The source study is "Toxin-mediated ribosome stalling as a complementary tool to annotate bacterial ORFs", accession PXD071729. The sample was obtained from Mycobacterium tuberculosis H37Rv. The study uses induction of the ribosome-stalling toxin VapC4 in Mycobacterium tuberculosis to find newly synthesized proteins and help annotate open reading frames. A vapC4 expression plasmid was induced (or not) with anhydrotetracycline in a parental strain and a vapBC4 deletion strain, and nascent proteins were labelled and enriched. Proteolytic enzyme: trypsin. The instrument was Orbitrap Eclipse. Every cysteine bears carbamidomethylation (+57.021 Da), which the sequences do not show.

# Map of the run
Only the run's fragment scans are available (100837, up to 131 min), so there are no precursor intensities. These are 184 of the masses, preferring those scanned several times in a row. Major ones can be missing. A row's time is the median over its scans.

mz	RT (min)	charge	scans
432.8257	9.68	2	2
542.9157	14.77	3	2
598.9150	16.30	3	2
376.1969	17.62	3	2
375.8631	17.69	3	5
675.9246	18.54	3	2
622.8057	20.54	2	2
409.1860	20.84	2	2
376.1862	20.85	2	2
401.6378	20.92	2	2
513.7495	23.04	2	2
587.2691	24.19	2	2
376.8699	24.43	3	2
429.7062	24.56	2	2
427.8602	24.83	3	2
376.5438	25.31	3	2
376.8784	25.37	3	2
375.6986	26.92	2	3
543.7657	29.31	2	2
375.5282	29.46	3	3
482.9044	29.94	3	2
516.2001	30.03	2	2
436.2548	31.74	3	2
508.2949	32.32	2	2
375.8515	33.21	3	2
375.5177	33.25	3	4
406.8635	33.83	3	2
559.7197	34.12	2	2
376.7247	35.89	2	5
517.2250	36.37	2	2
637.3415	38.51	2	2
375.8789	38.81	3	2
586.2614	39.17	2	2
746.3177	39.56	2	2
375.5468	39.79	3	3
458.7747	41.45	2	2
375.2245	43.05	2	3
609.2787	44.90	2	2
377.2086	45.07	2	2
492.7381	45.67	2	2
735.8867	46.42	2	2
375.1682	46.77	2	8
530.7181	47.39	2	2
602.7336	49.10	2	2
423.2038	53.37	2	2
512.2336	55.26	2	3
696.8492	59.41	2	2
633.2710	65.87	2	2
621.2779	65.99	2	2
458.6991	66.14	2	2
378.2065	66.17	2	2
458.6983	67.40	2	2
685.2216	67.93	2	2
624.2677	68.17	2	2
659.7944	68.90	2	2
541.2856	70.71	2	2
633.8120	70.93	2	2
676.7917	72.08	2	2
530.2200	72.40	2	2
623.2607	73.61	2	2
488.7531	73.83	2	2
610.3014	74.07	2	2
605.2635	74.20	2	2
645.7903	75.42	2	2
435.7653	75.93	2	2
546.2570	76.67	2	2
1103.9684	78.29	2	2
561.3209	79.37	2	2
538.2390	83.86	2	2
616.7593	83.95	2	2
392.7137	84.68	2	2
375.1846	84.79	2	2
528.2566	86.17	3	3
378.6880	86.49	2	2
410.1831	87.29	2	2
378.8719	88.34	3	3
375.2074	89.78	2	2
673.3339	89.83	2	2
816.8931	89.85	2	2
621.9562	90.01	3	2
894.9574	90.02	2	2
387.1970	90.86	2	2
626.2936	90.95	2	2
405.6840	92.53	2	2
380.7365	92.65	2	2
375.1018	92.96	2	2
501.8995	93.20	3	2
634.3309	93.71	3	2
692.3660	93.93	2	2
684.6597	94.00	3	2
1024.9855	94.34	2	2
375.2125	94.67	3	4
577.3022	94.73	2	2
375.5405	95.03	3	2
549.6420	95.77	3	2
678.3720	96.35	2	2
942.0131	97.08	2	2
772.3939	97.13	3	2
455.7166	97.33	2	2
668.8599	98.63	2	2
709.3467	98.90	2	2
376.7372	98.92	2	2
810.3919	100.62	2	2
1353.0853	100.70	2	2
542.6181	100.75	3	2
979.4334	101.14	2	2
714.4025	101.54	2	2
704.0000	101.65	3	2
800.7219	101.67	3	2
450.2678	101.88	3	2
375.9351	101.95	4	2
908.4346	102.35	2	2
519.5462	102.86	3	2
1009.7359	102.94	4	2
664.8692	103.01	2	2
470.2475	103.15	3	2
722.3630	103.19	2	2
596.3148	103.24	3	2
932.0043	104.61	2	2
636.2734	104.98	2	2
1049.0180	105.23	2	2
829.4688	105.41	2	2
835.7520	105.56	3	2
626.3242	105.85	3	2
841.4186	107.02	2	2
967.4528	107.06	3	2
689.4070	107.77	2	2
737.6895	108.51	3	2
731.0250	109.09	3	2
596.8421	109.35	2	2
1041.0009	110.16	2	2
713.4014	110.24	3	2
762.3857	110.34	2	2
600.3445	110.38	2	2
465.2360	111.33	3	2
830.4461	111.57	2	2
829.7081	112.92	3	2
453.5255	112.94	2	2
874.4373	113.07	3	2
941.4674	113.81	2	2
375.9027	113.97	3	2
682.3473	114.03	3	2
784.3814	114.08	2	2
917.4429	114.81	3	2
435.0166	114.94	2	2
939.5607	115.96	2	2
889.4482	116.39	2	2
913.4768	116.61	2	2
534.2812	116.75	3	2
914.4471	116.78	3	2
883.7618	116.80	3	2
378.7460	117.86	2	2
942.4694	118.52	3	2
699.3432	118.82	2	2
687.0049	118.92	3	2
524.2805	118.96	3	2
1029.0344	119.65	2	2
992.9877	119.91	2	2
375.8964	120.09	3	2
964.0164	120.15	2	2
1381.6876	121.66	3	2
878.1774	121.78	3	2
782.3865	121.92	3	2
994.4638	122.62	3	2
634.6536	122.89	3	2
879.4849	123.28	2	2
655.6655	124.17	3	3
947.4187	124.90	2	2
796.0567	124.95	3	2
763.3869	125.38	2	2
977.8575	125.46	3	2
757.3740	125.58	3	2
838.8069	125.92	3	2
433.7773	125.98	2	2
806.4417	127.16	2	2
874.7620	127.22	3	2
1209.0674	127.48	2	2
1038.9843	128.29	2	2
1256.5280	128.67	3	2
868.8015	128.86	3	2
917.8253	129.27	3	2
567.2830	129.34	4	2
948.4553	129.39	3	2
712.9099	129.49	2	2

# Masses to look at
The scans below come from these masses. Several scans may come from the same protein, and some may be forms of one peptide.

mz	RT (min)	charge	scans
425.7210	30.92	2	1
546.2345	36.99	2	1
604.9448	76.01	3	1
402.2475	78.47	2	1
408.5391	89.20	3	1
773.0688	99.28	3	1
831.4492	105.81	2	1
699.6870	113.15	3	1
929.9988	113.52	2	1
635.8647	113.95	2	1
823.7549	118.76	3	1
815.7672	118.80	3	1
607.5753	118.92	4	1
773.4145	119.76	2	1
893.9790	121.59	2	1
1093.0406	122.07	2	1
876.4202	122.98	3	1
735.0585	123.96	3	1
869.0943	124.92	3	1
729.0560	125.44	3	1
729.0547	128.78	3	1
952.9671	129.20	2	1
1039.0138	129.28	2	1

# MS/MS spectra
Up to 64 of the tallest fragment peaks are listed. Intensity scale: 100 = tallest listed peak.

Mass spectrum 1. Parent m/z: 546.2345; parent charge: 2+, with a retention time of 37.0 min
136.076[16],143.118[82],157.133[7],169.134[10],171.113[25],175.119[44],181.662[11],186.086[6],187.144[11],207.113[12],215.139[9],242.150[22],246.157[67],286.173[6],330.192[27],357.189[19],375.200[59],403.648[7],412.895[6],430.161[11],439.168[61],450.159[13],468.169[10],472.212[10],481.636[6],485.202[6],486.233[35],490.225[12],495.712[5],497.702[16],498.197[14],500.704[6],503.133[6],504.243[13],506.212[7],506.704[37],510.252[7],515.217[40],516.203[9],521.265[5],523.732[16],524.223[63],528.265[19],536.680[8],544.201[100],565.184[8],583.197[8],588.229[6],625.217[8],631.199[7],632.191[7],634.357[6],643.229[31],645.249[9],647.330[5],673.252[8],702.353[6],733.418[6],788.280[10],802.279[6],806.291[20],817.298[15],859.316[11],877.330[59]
Best match: TIAYDEEAR with an aluminium ion in place of three protons (+23.958 Da); the site is not settled [90%]
Peaks accounted for: y1 175.12, y2 246.16, y3 375.20, y4 504.24, y5 643.23, y6 806.29, y6 2+ 403.65, y7 877.33, y7 2+ 439.17, y8 2+ 495.71, b2 215.14, b3 286.17, b5 588.23, y3-H2O 357.19, y4-H2O 486.23, y5-H2O 625.22, y6-H2O 788.28, y7-H2O 859.32, y7-H2O 2+ 430.16, a2 187.14, AYD[Cation:Al]E internal 503.13, imm Y 136.08

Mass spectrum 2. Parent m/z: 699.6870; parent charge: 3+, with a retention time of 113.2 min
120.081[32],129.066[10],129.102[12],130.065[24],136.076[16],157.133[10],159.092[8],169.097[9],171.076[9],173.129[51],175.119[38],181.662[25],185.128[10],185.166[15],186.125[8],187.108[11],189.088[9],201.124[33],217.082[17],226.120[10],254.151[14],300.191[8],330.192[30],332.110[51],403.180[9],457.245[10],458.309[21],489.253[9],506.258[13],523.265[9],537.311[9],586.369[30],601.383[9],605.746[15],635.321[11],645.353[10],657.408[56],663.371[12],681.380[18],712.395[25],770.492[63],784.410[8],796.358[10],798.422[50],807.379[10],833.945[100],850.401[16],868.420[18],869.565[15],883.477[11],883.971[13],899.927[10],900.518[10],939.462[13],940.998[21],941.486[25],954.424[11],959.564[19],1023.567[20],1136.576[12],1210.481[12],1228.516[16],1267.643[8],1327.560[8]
Best match: TDDVAGDGTTTATVLAQALVR, carrying a sodium ion in place of a proton (+21.982 Da) at an undetermined site [90%]
Peaks accounted for: y1 175.12, y4 458.31, y5 586.37, y6 657.41, y7 770.49, y8 869.57, y16 2+ 798.42, y17 2+ 833.95, y18 2+ 883.48, y19 2+ 941.00, b2 217.08, b3 332.11, b13 1228.52, b14 1327.56, b13-H2O 1210.48, a2 189.09, AG internal 129.07, LA-CO internal 157.13, TV-CO internal 173.13, LA internal 185.13, TV internal 201.12, y18 2+ isotope 883.97

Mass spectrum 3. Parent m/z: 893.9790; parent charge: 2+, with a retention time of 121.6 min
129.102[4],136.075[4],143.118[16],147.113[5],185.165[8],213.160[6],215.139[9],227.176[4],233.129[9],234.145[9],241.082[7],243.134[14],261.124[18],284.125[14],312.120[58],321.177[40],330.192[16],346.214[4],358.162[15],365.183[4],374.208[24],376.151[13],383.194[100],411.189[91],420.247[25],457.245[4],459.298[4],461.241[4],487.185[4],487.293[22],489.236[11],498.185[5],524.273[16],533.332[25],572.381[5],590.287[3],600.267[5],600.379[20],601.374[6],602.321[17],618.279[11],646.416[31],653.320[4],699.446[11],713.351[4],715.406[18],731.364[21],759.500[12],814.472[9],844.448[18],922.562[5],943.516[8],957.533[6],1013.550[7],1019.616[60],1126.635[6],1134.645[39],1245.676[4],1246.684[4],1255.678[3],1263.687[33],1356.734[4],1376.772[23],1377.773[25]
Best match: [Gln->pyro-Glu]-QEAVLEDPYILLVSSK [99%]
Peaks accounted for: y1 147.11, y2 234.15, y3 321.18, y4 420.25, y5 533.33, y6 646.42, y7 759.50, y8 922.56, y9 1019.62, y10 1134.65, y11 1263.69, y12 1376.77, b2 241.08, b3 312.12, b4 411.19, b5 524.27, b6 653.32, y1-H2O 129.10, y11-H2O 1245.68, a3 284.13, a4 383.19, VL-CO internal 185.17, VL internal 213.16, LE-CO internal 215.14, IL internal 227.18, PY-CO internal 233.13, LE internal 243.13, PY internal 261.12, LED internal 358.16, PYI internal 374.21, DPY internal 376.15, PYIL internal 487.29, DPYI internal 489.24, PYILL internal 600.38, PYILLV internal 699.45, imm Y 136.08, y11-H2O isotope 1246.68, y12 isotope 1377.77

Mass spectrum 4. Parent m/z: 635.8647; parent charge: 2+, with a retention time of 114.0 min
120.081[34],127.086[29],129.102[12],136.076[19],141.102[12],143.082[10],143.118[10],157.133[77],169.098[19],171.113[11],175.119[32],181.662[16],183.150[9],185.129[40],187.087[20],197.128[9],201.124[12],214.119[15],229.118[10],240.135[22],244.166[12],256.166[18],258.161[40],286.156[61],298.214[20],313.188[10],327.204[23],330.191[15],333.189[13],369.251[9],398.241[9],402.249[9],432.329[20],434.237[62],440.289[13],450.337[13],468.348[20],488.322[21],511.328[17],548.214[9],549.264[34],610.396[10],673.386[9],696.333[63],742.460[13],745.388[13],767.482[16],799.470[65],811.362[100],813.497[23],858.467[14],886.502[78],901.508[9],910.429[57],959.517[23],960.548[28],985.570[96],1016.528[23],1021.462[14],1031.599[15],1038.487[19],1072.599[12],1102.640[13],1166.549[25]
Best match: VWVSPVDTIVR [98%]
Peaks accounted for: y1 175.12, y4 488.32, y7 799.47, y8 886.50, y9 985.57, b2 286.16, a2 258.16
Likely interfering peptide: AILAAAVEGAQVDFDTASR (3+, m/z 635.66): b2 185.13, b3 298.21, y3 333.19, b4 369.25, y4 434.24, b5 440.29, b6 511.33, y5 549.26, b7 610.40, y6 696.33, y7 811.36, y8 910.43, y9 1038.49, y11 1166.55

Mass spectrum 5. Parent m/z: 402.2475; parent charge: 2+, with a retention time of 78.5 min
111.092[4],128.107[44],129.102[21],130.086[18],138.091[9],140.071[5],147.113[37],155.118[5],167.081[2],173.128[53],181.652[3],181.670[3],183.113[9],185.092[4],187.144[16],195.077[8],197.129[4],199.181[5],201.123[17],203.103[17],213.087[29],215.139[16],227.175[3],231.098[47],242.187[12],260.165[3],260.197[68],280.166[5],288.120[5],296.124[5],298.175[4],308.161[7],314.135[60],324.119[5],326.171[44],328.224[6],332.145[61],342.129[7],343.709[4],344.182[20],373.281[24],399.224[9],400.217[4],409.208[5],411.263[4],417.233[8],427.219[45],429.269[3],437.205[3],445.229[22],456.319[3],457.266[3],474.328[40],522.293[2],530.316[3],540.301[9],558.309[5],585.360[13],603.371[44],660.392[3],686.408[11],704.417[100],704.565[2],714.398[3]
Best match: VTETLLK [99%]
Peaks accounted for: y1 147.11, y2 260.20, y3 373.28, y4 474.33, y5 603.37, y6 704.42, b2 201.12, y1-H2O 129.10, y1-NH3 130.09, y2-H2O 242.19, y4-H2O 456.32, y5-H2O 585.36, y6-H2O 686.41, y6-H2O 2+ 343.71, b2-H2O 183.11, a2 173.13, TL-CO internal 187.14, TL-H2O internal 197.13, LL-CO internal 199.18, TE-CO internal 203.10, TE-H2O internal 213.09, TL internal 215.14, LL internal 227.18, TE internal 231.10, TET-H2O internal 314.14, ETL-H2O internal 326.17, TLL internal 328.22, TET internal 332.15, ETL internal 344.18, TETL internal 445.23, ETLL internal 457.27

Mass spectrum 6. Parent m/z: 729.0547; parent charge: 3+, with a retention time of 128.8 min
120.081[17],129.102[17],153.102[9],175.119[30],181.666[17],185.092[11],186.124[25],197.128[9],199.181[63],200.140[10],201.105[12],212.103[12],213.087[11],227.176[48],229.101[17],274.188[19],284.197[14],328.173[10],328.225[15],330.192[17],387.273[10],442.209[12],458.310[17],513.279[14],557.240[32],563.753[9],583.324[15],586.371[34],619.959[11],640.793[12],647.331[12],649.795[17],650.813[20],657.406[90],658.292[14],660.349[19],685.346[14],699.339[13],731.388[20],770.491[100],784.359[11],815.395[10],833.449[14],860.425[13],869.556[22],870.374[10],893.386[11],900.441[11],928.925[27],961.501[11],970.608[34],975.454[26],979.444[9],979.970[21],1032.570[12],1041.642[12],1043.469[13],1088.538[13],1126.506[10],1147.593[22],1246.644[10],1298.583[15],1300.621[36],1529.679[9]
Best match: KT[Dehydrated]DDVAGDGTTTATVLAQALVR [30%]; alternatively KTD[Dehydrated]DVAGDGTTTATVLAQALVR [15%]; alternatively KTDD[Dehydrated]VAGDGTTTATVLAQALVR [15%]; alternatively KTDDVAGD[Dehydrated]GTTTATVLAQALVR [10%]
These differ only in where the modification sits.
Peaks accounted for, assuming the first: y1 175.12, y2 274.19, y3 387.27, y4 458.31, y5 586.37, y6 657.41, y7 770.49, y8 869.56, y9 970.61, y10 1041.64, b8 784.36, b11 1043.47, b4-NH3 2+ 213.09, b12-H2O 1126.51, b12-H2O 2+ 563.75, b14-H2O 1298.58, b14-H2O 2+ 649.80, b15-H2O 2+ 699.34, VLA internal 284.20

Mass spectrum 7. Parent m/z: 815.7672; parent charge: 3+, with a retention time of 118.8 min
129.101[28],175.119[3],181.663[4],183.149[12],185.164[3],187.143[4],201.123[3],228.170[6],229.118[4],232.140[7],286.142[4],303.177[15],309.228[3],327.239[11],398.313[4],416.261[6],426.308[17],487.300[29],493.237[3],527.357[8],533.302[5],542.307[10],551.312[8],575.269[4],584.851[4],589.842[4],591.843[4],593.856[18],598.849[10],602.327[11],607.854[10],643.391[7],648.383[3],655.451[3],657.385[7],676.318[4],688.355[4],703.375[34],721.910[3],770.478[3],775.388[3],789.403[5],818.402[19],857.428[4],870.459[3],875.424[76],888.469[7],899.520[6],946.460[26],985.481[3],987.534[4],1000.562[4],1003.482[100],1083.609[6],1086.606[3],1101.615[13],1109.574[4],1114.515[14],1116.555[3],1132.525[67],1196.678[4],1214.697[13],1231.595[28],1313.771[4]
Best match: KVVVTKDETTIVEGAGDTDAIAGR [99%]
Peaks accounted for: y1 175.12, y2 232.14, y3 303.18, y4 416.26, y5 487.30, y6 602.33, y7 703.38, y8 818.40, y9 875.42, y10 946.46, y11 1003.48, y12 1132.53, y13 1231.60, y22 2+ 1109.57, b2 228.17, b3 327.24, b4 426.31, b5 527.36, b6 655.45, b7 770.48, b8 899.52, b9 1000.56, b10 1101.62, b10 2+ 551.31, b11 1214.70, b11 2+ 607.85, b12 1313.77, b12 2+ 657.39, b13 2+ 721.91, y11-H2O 985.48, y11-H2O 2+ 493.24, y12-H2O 1114.52, b3-H2O 309.23, b10-H2O 1083.61, b10-H2O 2+ 542.31, b11-H2O 2+ 598.85, b12-H2O 2+ 648.38, a4 398.31, VT internal 201.12, VE internal 229.12, VEG internal 286.14

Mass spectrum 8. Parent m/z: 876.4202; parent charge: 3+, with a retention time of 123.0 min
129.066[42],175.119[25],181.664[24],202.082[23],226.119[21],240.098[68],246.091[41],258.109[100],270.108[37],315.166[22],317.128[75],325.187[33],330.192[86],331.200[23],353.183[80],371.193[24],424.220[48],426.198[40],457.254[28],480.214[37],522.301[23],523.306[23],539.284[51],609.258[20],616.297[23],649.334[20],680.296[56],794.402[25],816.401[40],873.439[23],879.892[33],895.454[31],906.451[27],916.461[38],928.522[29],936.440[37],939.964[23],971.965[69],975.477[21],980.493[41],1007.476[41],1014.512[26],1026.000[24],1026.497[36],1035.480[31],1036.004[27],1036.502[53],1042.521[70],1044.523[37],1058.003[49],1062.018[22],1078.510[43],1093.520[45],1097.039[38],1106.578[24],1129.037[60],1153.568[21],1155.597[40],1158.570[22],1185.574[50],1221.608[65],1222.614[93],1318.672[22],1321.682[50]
Best match: EQIAATAAISAGDQSIGDLIAEAM[Oxidation]DK with a sodium ion in place of a proton (+21.982 Da) (unlocalised) [90%]
Peaks accounted for: y4 480.21, y5 609.26, y6 680.30, y10 1078.51, y17 2+ 879.89, y18 2+ 936.44, y19 2+ 971.97, y20 2+ 1007.48, y21 2+ 1058.00, y22 2+ 1093.52, y23 2+ 1129.04, y24 2+ 1185.57, b2 258.11, b3 371.19, y6-CH4SO 616.30, y10-CH4SO 1014.51, y19-CH4SO 2+ 939.96, y20-CH4SO 2+ 975.48, y21-CH4SO 2+ 1026.00, y23-CH4SO 2+ 1097.04, b2-H2O 240.10, b3-H2O 353.18, b4-H2O 424.22, AATA internal 315.17, y21-CH4SO 2+ isotope 1026.50

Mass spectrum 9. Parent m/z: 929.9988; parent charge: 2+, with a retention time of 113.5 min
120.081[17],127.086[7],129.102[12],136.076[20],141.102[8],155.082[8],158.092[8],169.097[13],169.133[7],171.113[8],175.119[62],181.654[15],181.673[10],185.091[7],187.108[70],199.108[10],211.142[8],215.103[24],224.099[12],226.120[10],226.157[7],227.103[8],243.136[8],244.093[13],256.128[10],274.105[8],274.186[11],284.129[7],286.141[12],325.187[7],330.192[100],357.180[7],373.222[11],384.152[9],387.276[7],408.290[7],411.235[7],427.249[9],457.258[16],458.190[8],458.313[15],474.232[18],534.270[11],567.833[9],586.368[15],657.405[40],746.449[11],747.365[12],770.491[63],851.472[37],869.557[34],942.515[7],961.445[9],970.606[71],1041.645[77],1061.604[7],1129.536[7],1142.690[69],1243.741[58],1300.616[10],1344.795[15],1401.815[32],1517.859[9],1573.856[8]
Relative to scan 2, this peptide measures about 238.06 Da lighter. The peaks in common include scan 2's y1, y4, y5, y6, y7 and y8.
Best match: DVAGDGTTTATVLAQALVR [99%]
Peaks accounted for: y1 175.12, y2 274.19, y3 387.28, y4 458.31, y5 586.37, y6 657.41, y7 770.49, y8 869.56, y9 970.61, y10 1041.65, y11 1142.69, y12 1243.74, y13 1344.80, y14 1401.82, y16 1573.86, b2 215.10, b3 286.14, b5 458.19, y1-NH3 158.09, a2 187.11, VA internal 171.11, AGD internal 244.09, DGT internal 274.11

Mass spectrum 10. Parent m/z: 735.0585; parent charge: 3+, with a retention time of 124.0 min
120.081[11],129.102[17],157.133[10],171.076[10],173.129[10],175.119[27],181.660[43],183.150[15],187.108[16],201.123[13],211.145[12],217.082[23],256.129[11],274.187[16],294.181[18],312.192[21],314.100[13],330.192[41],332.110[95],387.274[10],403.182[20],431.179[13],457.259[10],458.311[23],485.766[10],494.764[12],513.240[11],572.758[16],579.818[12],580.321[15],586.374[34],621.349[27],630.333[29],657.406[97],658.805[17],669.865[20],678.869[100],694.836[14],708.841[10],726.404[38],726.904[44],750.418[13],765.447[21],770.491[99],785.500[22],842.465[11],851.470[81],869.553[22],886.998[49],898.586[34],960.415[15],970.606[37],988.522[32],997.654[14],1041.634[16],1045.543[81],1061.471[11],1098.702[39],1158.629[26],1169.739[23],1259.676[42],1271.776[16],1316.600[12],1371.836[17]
Compared with scan 9, the neutral mass is about 344.17 Da heavier. The peaks in common include scan 9's y3, y4, y5, y6, y7, y8, y9 and y10.
Best match: KTDDVAGDGTTTATVLAQALVR [99%]
Peaks accounted for: y1 175.12, y2 274.19, y3 387.27, y4 458.31, y5 586.37, y6 657.41, y7 770.49, y8 869.55, y9 970.61, y10 1041.63, b10 960.42, b11 1061.47, y15-NH3 2+ 750.42, b12-H2O 2+ 572.76, b14-H2O 1316.60, b14-H2O 2+ 658.81, b15-NH3 2+ 708.84, TDD-H2O internal 314.10, TDD internal 332.11, TDDV internal 431.18
Likely interfering peptide: LPTLGHTEYAVIR (2+, m/z 735.41): b2 211.15, b3 312.19, y8 988.52, y9 1045.54, y10 1158.63, y11 1259.68

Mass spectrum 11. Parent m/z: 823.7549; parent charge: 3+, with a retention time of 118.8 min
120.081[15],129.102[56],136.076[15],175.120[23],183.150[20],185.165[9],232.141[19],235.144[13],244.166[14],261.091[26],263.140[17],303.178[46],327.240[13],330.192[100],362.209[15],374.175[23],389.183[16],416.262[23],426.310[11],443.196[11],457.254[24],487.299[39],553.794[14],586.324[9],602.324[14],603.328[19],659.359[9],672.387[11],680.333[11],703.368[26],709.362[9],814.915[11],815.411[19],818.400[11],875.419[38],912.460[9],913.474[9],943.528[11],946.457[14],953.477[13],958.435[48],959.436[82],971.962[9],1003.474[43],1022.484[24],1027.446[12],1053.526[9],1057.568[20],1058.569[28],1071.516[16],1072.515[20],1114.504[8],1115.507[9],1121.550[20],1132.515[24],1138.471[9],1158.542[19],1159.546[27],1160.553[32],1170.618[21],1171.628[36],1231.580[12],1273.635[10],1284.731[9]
Compared with scan 7, this peptide measures about 23.96 Da heavier. Recurring here: that scan's y6, y7, y8, y9, y10, y11, y12 and y13. Shifted by that mass, divided by the ion's charge: that scan's y22 2+ to 1121.55.
Best match: KVVVTKDETTIVEGAGDTDAIAGR plus an aluminium ion in place of three protons (+23.958 Da), site not determined [90%]
Peaks accounted for: y1 175.12, y2 232.14, y3 303.18, y4 416.26, y5 487.30, y6 602.32, y7 703.37, y8 818.40, y9 875.42, y10 946.46, y11 1003.47, y12 1132.52, y13 1231.58, y19 2+ 971.96, y20 2+ 1022.48, y22 2+ 1121.55, b3 327.24, b4 426.31, y12-H2O 1114.50, y12-NH3 1115.51

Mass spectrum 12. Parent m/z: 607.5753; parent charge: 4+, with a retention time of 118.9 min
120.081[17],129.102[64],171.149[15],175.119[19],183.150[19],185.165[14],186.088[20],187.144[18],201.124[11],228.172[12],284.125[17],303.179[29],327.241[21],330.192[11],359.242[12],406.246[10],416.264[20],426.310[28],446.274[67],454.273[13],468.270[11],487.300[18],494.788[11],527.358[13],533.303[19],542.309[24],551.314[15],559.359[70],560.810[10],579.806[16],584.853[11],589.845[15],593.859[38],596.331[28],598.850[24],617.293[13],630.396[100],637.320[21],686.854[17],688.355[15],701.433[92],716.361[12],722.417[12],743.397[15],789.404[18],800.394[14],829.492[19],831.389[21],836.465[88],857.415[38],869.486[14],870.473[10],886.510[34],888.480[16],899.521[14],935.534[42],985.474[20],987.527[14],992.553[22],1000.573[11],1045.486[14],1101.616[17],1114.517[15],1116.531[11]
Best match: KVVVTKDETTIVEGAGDT[Dehydrated]DAIAGR [45%]; alternatively KVVVTKDETTIVEGAGDTD[Dehydrated]AIAGR [20%]; alternatively KVVVTKDETTIVEGAGD[Dehydrated]TDAIAGR [20%]
These differ only in where the modification sits.
Peaks accounted for, assuming the first: y1 175.12, y3 303.18, y4 416.26, y5 487.30, y8 800.39, y9 857.42, y11 985.47, y12 1114.52, b2 228.17, b3 327.24, b4 426.31, b5 527.36, b8 899.52, b9 1000.57, b10 1101.62, b10 2+ 551.31, b10-H2O 2+ 542.31, b11-H2O 2+ 598.85, GAG internal 186.09

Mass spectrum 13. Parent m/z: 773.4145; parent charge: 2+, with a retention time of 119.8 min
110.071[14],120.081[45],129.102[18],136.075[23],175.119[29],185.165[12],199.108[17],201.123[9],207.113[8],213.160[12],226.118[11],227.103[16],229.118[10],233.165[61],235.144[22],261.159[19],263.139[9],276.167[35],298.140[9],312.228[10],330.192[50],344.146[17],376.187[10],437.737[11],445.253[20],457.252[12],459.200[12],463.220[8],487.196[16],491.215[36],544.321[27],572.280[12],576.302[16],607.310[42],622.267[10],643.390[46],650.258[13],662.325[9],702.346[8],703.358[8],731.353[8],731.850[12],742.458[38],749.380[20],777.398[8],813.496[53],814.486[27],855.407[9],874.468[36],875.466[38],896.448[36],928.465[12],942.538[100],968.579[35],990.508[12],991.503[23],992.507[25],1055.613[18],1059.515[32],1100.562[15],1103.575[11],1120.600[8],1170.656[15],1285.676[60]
Best match: FIDDIEAVVVAAQR [99%]
Peaks accounted for: y1 175.12, y4 445.25, y5 544.32, y6 643.39, y7 742.46, y8 813.50, y9 942.54, y10 1055.61, y11 1170.66, y12 1285.68, b2 261.16, b3 376.19, b4 491.22, a2 233.17, ID-CO internal 201.12, ID internal 229.12, IDD internal 344.15, imm F 120.08
Likely interfering peptide: VYEAIVKGENIPEPGIPESFK (3+, m/z 772.74): b2 263.14, b4 463.22, b5 576.30, y5 607.31, y8 874.47, y10 1100.56, b10 1103.58

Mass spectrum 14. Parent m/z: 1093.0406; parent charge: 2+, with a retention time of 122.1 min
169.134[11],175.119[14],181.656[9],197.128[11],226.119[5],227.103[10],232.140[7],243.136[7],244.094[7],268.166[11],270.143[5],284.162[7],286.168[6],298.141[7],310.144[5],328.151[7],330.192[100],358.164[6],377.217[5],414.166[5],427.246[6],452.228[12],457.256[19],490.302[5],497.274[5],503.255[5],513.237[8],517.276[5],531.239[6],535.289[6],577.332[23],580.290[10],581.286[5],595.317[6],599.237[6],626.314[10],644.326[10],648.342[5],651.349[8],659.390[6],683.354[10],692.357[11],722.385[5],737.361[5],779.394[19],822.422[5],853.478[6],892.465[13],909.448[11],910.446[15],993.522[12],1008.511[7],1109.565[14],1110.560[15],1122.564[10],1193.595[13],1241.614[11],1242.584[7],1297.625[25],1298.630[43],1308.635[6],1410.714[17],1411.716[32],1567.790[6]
Best match: TSLEDAGVLGMTVSEIQGYGR at M+2 [99%]
Peaks accounted for: y1 175.12, y2 232.14, y4 452.23, y5 580.29, y7 822.42, y8 909.45, y9 1008.51, y10 1109.57, y12 1297.63, y13 1410.71, b3-H2O 284.16, y8 isotope 910.45, y10 isotope 1110.56, y12 isotope 1298.63, y13 isotope 1411.72

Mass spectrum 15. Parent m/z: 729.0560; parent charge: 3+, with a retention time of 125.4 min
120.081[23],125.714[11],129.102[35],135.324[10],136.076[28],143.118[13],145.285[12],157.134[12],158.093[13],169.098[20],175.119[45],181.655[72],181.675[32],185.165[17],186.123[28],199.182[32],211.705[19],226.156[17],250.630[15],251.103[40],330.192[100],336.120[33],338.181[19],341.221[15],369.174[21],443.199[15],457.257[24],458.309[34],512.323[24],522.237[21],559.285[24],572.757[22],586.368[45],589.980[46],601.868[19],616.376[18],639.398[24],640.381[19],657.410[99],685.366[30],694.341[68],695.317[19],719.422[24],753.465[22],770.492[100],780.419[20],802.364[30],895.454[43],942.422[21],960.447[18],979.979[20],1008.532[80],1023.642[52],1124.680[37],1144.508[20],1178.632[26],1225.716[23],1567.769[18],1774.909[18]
Best match: KTDDVAGDGTTTAT[Dehydrated]VLAQALVR [30%]; alternatively KTDDVAGDGTTT[Dehydrated]ATVLAQALVR [5%]
These differ only in where the modification sits.
Peaks accounted for, assuming the first: y1 175.12, y4 458.31, y5 586.37, y6 657.41, y7 770.49, y10 1023.64, y10 2+ 512.32, y11 1124.68, y12 1225.72, b8 802.36, y1-NH3 158.09, y6-NH3 640.38, y7-NH3 753.47, b10-H2O 942.42, b11-H2O 2+ 522.24, b12-H2O 1144.51, b12-H2O 2+ 572.76

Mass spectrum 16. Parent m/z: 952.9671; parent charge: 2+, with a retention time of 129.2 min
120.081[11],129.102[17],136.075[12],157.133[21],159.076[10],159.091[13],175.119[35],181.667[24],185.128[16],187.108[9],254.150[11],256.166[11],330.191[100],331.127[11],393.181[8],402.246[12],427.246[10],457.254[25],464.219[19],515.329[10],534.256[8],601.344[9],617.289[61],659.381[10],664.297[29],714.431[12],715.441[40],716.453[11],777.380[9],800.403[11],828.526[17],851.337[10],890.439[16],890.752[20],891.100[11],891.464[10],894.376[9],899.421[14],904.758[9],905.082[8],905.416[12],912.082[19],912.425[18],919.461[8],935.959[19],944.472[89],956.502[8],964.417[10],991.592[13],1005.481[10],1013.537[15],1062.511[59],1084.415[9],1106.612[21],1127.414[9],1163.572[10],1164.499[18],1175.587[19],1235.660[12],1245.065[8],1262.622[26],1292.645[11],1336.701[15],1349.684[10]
Best match: AISAGDQSIGDLIAEAMDK [99%]
Peaks accounted for: y3 393.18, y4 464.22, y6 664.30, y7 777.38, y9 1005.48, y10 1062.51, y11 1175.59, y12 1262.62, b2 185.13, y1-H2O 129.10, b3-H2O 254.15, a2 157.13, prec-NH3 2+ 944.47, DQS internal 331.13

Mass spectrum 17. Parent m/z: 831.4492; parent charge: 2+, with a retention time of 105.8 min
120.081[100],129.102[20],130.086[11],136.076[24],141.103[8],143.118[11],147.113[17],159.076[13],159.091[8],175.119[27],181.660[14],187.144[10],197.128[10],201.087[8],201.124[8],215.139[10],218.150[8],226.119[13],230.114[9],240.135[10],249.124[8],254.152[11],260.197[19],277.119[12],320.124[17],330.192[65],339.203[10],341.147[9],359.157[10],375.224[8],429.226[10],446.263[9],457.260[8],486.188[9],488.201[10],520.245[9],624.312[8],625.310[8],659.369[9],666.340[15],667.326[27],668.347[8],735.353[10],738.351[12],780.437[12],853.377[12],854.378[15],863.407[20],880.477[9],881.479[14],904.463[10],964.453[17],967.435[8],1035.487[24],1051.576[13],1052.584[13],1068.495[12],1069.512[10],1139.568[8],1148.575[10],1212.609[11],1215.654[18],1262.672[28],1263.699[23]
Best match: KW[Trp->Kynurenin]GAPTITNDGVSIAK [40%]
Peaks accounted for: y1 147.11, y2 218.15, y9 904.46, y12 1215.65, b13 2+ 666.34, y1-H2O 129.10, y1-NH3 130.09, y2-NH3 201.12, b4-H2O 429.23, imm W 159.09

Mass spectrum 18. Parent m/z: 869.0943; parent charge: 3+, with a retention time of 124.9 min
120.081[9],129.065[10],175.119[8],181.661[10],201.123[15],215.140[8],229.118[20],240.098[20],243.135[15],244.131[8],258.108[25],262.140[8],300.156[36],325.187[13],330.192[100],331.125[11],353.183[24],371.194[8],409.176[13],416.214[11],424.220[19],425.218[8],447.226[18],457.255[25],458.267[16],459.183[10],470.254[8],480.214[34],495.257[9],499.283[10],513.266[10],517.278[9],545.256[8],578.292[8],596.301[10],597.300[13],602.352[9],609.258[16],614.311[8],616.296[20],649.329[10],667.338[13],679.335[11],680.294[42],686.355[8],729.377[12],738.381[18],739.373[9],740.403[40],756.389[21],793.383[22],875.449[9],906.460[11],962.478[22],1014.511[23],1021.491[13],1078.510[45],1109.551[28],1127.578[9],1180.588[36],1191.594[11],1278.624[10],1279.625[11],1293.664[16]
Compared with scan 8, the neutral mass is about 21.98 Da lighter. Shared peaks include that scan's b2, b3, y4, y5, y6 and y10.
Best match: EQIAATAAISAGDQSIGDLIAEAM[Oxidation]DK [99%]
Peaks accounted for: y2 262.14, y3 409.18, y4 480.21, y5 609.26, y6 680.29, y7 793.38, y8 906.46, y9 1021.49, y10 1078.51, y11 1191.59, y11 2+ 596.30, y12 1278.62, b2 258.11, b3 371.19, b5 513.27, b6 614.31, b8 756.39, y2-H2O 244.13, y4-CH4SO 416.21, y5-CH4SO 545.26, y6-CH4SO 616.30, y7-CH4SO 729.38, y10-CH4SO 1014.51, b2-H2O 240.10, b3-H2O 353.18, b4-H2O 424.22, b5-H2O 495.26, b7-H2O 667.34, b8-H2O 738.38, b8-NH3 739.37, AG internal 129.07, IS internal 201.12, DL internal 229.12, DQS internal 331.13, y12 isotope 1279.63

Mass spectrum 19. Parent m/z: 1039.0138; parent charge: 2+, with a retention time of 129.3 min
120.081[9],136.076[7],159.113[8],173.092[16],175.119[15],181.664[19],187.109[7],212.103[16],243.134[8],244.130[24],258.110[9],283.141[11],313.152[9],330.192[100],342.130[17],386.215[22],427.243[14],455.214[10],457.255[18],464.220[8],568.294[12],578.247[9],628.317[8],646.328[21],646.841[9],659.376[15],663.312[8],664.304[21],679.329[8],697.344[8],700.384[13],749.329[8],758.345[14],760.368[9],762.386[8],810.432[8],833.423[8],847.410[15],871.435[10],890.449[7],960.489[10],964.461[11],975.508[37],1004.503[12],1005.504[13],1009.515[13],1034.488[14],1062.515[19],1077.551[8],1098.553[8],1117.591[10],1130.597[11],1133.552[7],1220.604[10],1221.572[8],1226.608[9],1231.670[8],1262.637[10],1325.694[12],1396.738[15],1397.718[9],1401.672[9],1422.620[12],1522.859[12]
Compared with scan 16, this peptide measures about 172.09 Da heavier. Shared peaks include scan 16's y4, y6, y9, y10 and y12.
Best match: TAAISAGDQSIGDLIAEAMDK [90%]
Peaks accounted for: y4 464.22, y6 664.30, y9 1005.50, y10 1062.52, y12 1262.64, b2 173.09, b3 244.13, y7-NH3 760.37

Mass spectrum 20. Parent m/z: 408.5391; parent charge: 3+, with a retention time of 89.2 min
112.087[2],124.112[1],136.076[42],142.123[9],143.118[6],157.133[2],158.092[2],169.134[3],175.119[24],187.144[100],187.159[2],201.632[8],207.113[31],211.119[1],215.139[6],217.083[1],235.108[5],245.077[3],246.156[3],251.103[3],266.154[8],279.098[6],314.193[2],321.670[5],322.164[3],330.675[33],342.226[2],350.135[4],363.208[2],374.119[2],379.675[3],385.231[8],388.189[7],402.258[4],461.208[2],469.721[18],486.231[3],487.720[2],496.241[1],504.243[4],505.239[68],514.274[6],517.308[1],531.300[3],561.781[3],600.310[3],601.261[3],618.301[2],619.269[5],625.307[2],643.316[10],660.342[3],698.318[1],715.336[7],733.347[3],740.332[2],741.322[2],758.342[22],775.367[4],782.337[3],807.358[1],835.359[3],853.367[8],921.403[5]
Compared with scan 1, the neutral mass is about 132.14 Da heavier. Recurring here: scan 1's b2 and y1. Moved by the same mass, divided by the ion's charge: that scan's y5 to 775.37 (y6 here), y6 2+ to 469.72 (y7 2+ here), y7 2+ to 505.24 (y8 2+ here), y8 2+ to 561.78 (y9 2+ here).
Best match: TIAYDEEARR [99%]
Peaks accounted for: y1 175.12, y3 402.26, y3 2+ 201.63, y4 531.30, y4 2+ 266.15, y5 660.34, y5 2+ 330.68, y6 775.37, y6 2+ 388.19, y7 2+ 469.72, y8 2+ 505.24, y9 2+ 561.78, b2 215.14, y1-NH3 158.09, y2-NH3 314.19, y3-NH3 385.23, y4-NH3 514.27, y5-NH3 643.32, y5-H2O 2+ 321.67, y5-NH3 2+ 322.16, y6-NH3 758.34, y6-NH3 2+ 379.68, y7-NH3 921.40, y7-NH3 2+ 461.21, a2 187.14, AY-CO internal 207.11, DE-CO internal 217.08, AY internal 235.11, DE internal 245.08, YD-CO internal 251.10, YD internal 279.10, AYD internal 350.14, DEE internal 374.12, EEAR internal 486.23, imm R-NH3 112.09, imm Y 136.08

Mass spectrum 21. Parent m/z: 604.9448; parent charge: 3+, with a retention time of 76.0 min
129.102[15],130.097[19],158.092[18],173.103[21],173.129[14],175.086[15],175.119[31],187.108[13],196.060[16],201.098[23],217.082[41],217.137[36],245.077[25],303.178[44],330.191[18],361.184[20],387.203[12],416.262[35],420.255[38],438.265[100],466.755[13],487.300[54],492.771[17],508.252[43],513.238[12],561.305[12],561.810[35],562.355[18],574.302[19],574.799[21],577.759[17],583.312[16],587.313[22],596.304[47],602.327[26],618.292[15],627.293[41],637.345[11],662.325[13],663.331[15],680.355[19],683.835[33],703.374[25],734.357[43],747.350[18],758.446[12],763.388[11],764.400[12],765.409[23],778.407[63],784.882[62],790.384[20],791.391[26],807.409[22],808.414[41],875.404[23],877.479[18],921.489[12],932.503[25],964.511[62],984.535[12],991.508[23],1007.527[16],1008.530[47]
Compared with scan 7, the neutral mass is about 632.47 Da lighter. Shared peaks include scan 7's y1, y3, y4, y5, y6 and y7.
Best match: DETTIVEGAGDTDAIAGR + a sodium ion in place of a proton (+21.982 Da) (site open) [90%]
Peaks accounted for: y1 175.12, y3 303.18, y4 416.26, y5 487.30, y6 602.33, y7 703.37, y11 2+ 513.24, y12 2+ 577.76, y13 2+ 627.29, y14 2+ 683.84, y15 2+ 734.36, y16 2+ 784.88, b2 245.08, y1-NH3 158.09, y13-H2O 2+ 618.29, a2 217.08

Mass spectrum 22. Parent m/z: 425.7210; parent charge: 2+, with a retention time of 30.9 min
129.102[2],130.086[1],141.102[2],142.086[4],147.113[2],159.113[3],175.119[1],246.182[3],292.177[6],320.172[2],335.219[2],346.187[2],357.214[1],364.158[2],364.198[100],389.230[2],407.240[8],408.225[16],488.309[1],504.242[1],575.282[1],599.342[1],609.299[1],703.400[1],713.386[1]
Best match: M[Oxidation]EKAVEK [90%]
Peaks accounted for: y1 147.11, y6 703.40, b5 575.28, y1-H2O 129.10, y1-NH3 130.09, y3-H2O 357.21

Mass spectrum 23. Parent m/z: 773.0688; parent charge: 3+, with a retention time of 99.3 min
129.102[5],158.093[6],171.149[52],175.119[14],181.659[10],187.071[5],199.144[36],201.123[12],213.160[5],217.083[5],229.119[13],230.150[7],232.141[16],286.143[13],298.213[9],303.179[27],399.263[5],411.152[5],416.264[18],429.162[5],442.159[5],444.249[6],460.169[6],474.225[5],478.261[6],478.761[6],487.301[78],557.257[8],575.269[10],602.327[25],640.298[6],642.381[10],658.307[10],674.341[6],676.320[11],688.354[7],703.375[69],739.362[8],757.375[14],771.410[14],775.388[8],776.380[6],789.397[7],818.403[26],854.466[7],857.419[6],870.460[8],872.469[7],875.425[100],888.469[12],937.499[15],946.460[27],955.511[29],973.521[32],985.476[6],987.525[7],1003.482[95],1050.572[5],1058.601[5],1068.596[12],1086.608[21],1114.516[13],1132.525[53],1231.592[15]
Against scan 7, the neutral mass is about 128.10 Da lighter. The peaks in common include scan 7's y6, y7, y8, y9, y10, y11, y12 and y13. Moved by the same mass: that scan's b3 to 199.14 (b2 here), b4 to 298.21 (b3 here), b5 to 399.26 (b4 here), b7 to 642.38 (b6 here), b9 to 872.47 (b8 here).
Best match: VVVTKDETTIVEGAGDTDAIAGR [99%]
Peaks accounted for: y1 175.12, y2 232.14, y3 303.18, y4 416.26, y5 487.30, y6 602.33, y7 703.38, y8 818.40, y9 875.43, y10 946.46, y11 1003.48, y12 1132.53, y13 1231.59, b2 199.14, b3 298.21, b4 399.26, b6 642.38, b8 872.47, b9 973.52, b10 1086.61, y1-NH3 158.09, y9-H2O 857.42, y11-H2O 985.48, y12-H2O 1114.52, b8-H2O 854.47, b9-H2O 955.51, b9-H2O 2+ 478.26, b10-H2O 1068.60, a2 171.15, EG internal 187.07, VT internal 201.12, IV internal 213.16, DT internal 217.08, VE internal 229.12, TK internal 230.15, VEG internal 286.14, VTKD internal 444.25, b9-H2O 2+ isotope 478.76

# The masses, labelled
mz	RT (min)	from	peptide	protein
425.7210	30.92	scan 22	M[Oxidation]EKAVEK	a variant or close relative of groEL2
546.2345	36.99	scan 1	TIAYDEEAR plus an aluminium ion in place of three protons (+23.958 Da), site not determined	groEL2
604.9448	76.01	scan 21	DETTIVEGAGDTDAIAGR + a sodium ion in place of a proton (+21.982 Da) (site open)	groEL2
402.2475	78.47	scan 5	VTETLLK	groEL2
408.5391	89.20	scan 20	TIAYDEEARR	groEL2
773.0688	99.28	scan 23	VVVTKDETTIVEGAGDTDAIAGR	groEL2
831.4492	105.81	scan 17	KW[Trp->Kynurenin]GAPTITNDGVSIAK (only a guess)	groEL2, if the peptide is right
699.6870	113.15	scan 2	TDDVAGDGTTTATVLAQALVR plus a sodium ion in place of a proton (+21.982 Da), site not determined	groEL2
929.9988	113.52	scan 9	DVAGDGTTTATVLAQALVR	groEL2
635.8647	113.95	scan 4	VWVSPVDTIVR	glnB
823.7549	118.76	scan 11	KVVVTKDETTIVEGAGDTDAIAGR + an aluminium ion in place of three protons (+23.958 Da) (site open)	groEL2
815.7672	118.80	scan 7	KVVVTKDETTIVEGAGDTDAIAGR	groEL2
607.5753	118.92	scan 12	KVVVTKDETTIVEGAGDT[Dehydrated]DAIAGR (site uncertain)	groEL2
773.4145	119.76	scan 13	FIDDIEAVVVAAQR	Probable transcriptional regulator (O08377)
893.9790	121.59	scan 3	[Gln->pyro-Glu]-QEAVLEDPYILLVSSK	groEL2
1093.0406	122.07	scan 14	TSLEDAGVLGMTVSEIQGYGR at M+2	glnB
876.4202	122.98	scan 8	EQIAATAAISAGDQSIGDLIAEAM[Oxidation]DK + a sodium ion in place of a proton (+21.982 Da) (site open)	groEL2
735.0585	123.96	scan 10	KTDDVAGDGTTTATVLAQALVR	groEL2
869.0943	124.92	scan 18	EQIAATAAISAGDQSIGDLIAEAM[Oxidation]DK	groEL2
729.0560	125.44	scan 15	KTDDVAGDGTTTAT[Dehydrated]VLAQALVR (only a guess)	groEL2, if the peptide is right
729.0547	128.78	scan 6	KT[Dehydrated]DDVAGDGTTTATVLAQALVR (only a guess)	groEL2, if the peptide is right
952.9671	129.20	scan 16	AISAGDQSIGDLIAEAMDK	groEL2
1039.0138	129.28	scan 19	TAAISAGDQSIGDLIAEAMDK	groEL2

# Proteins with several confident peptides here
- Scans 1, 2, 3, 5, 7, 8, 9, 10, 11, 12, 16, 18, 19, 20, 21, 22 and 23: 14 peptides of Chaperonin GroEL 2 (groEL2, P9WPE7) or of its close relatives. Scans 6, 15 and 17 may belong here too.
- Scans 4 and 14: 2 peptides of Nitrogen regulatory protein P-II (glnB, P9WN31). These scans cover residues 18-38 and 91-101 of its 112 residues.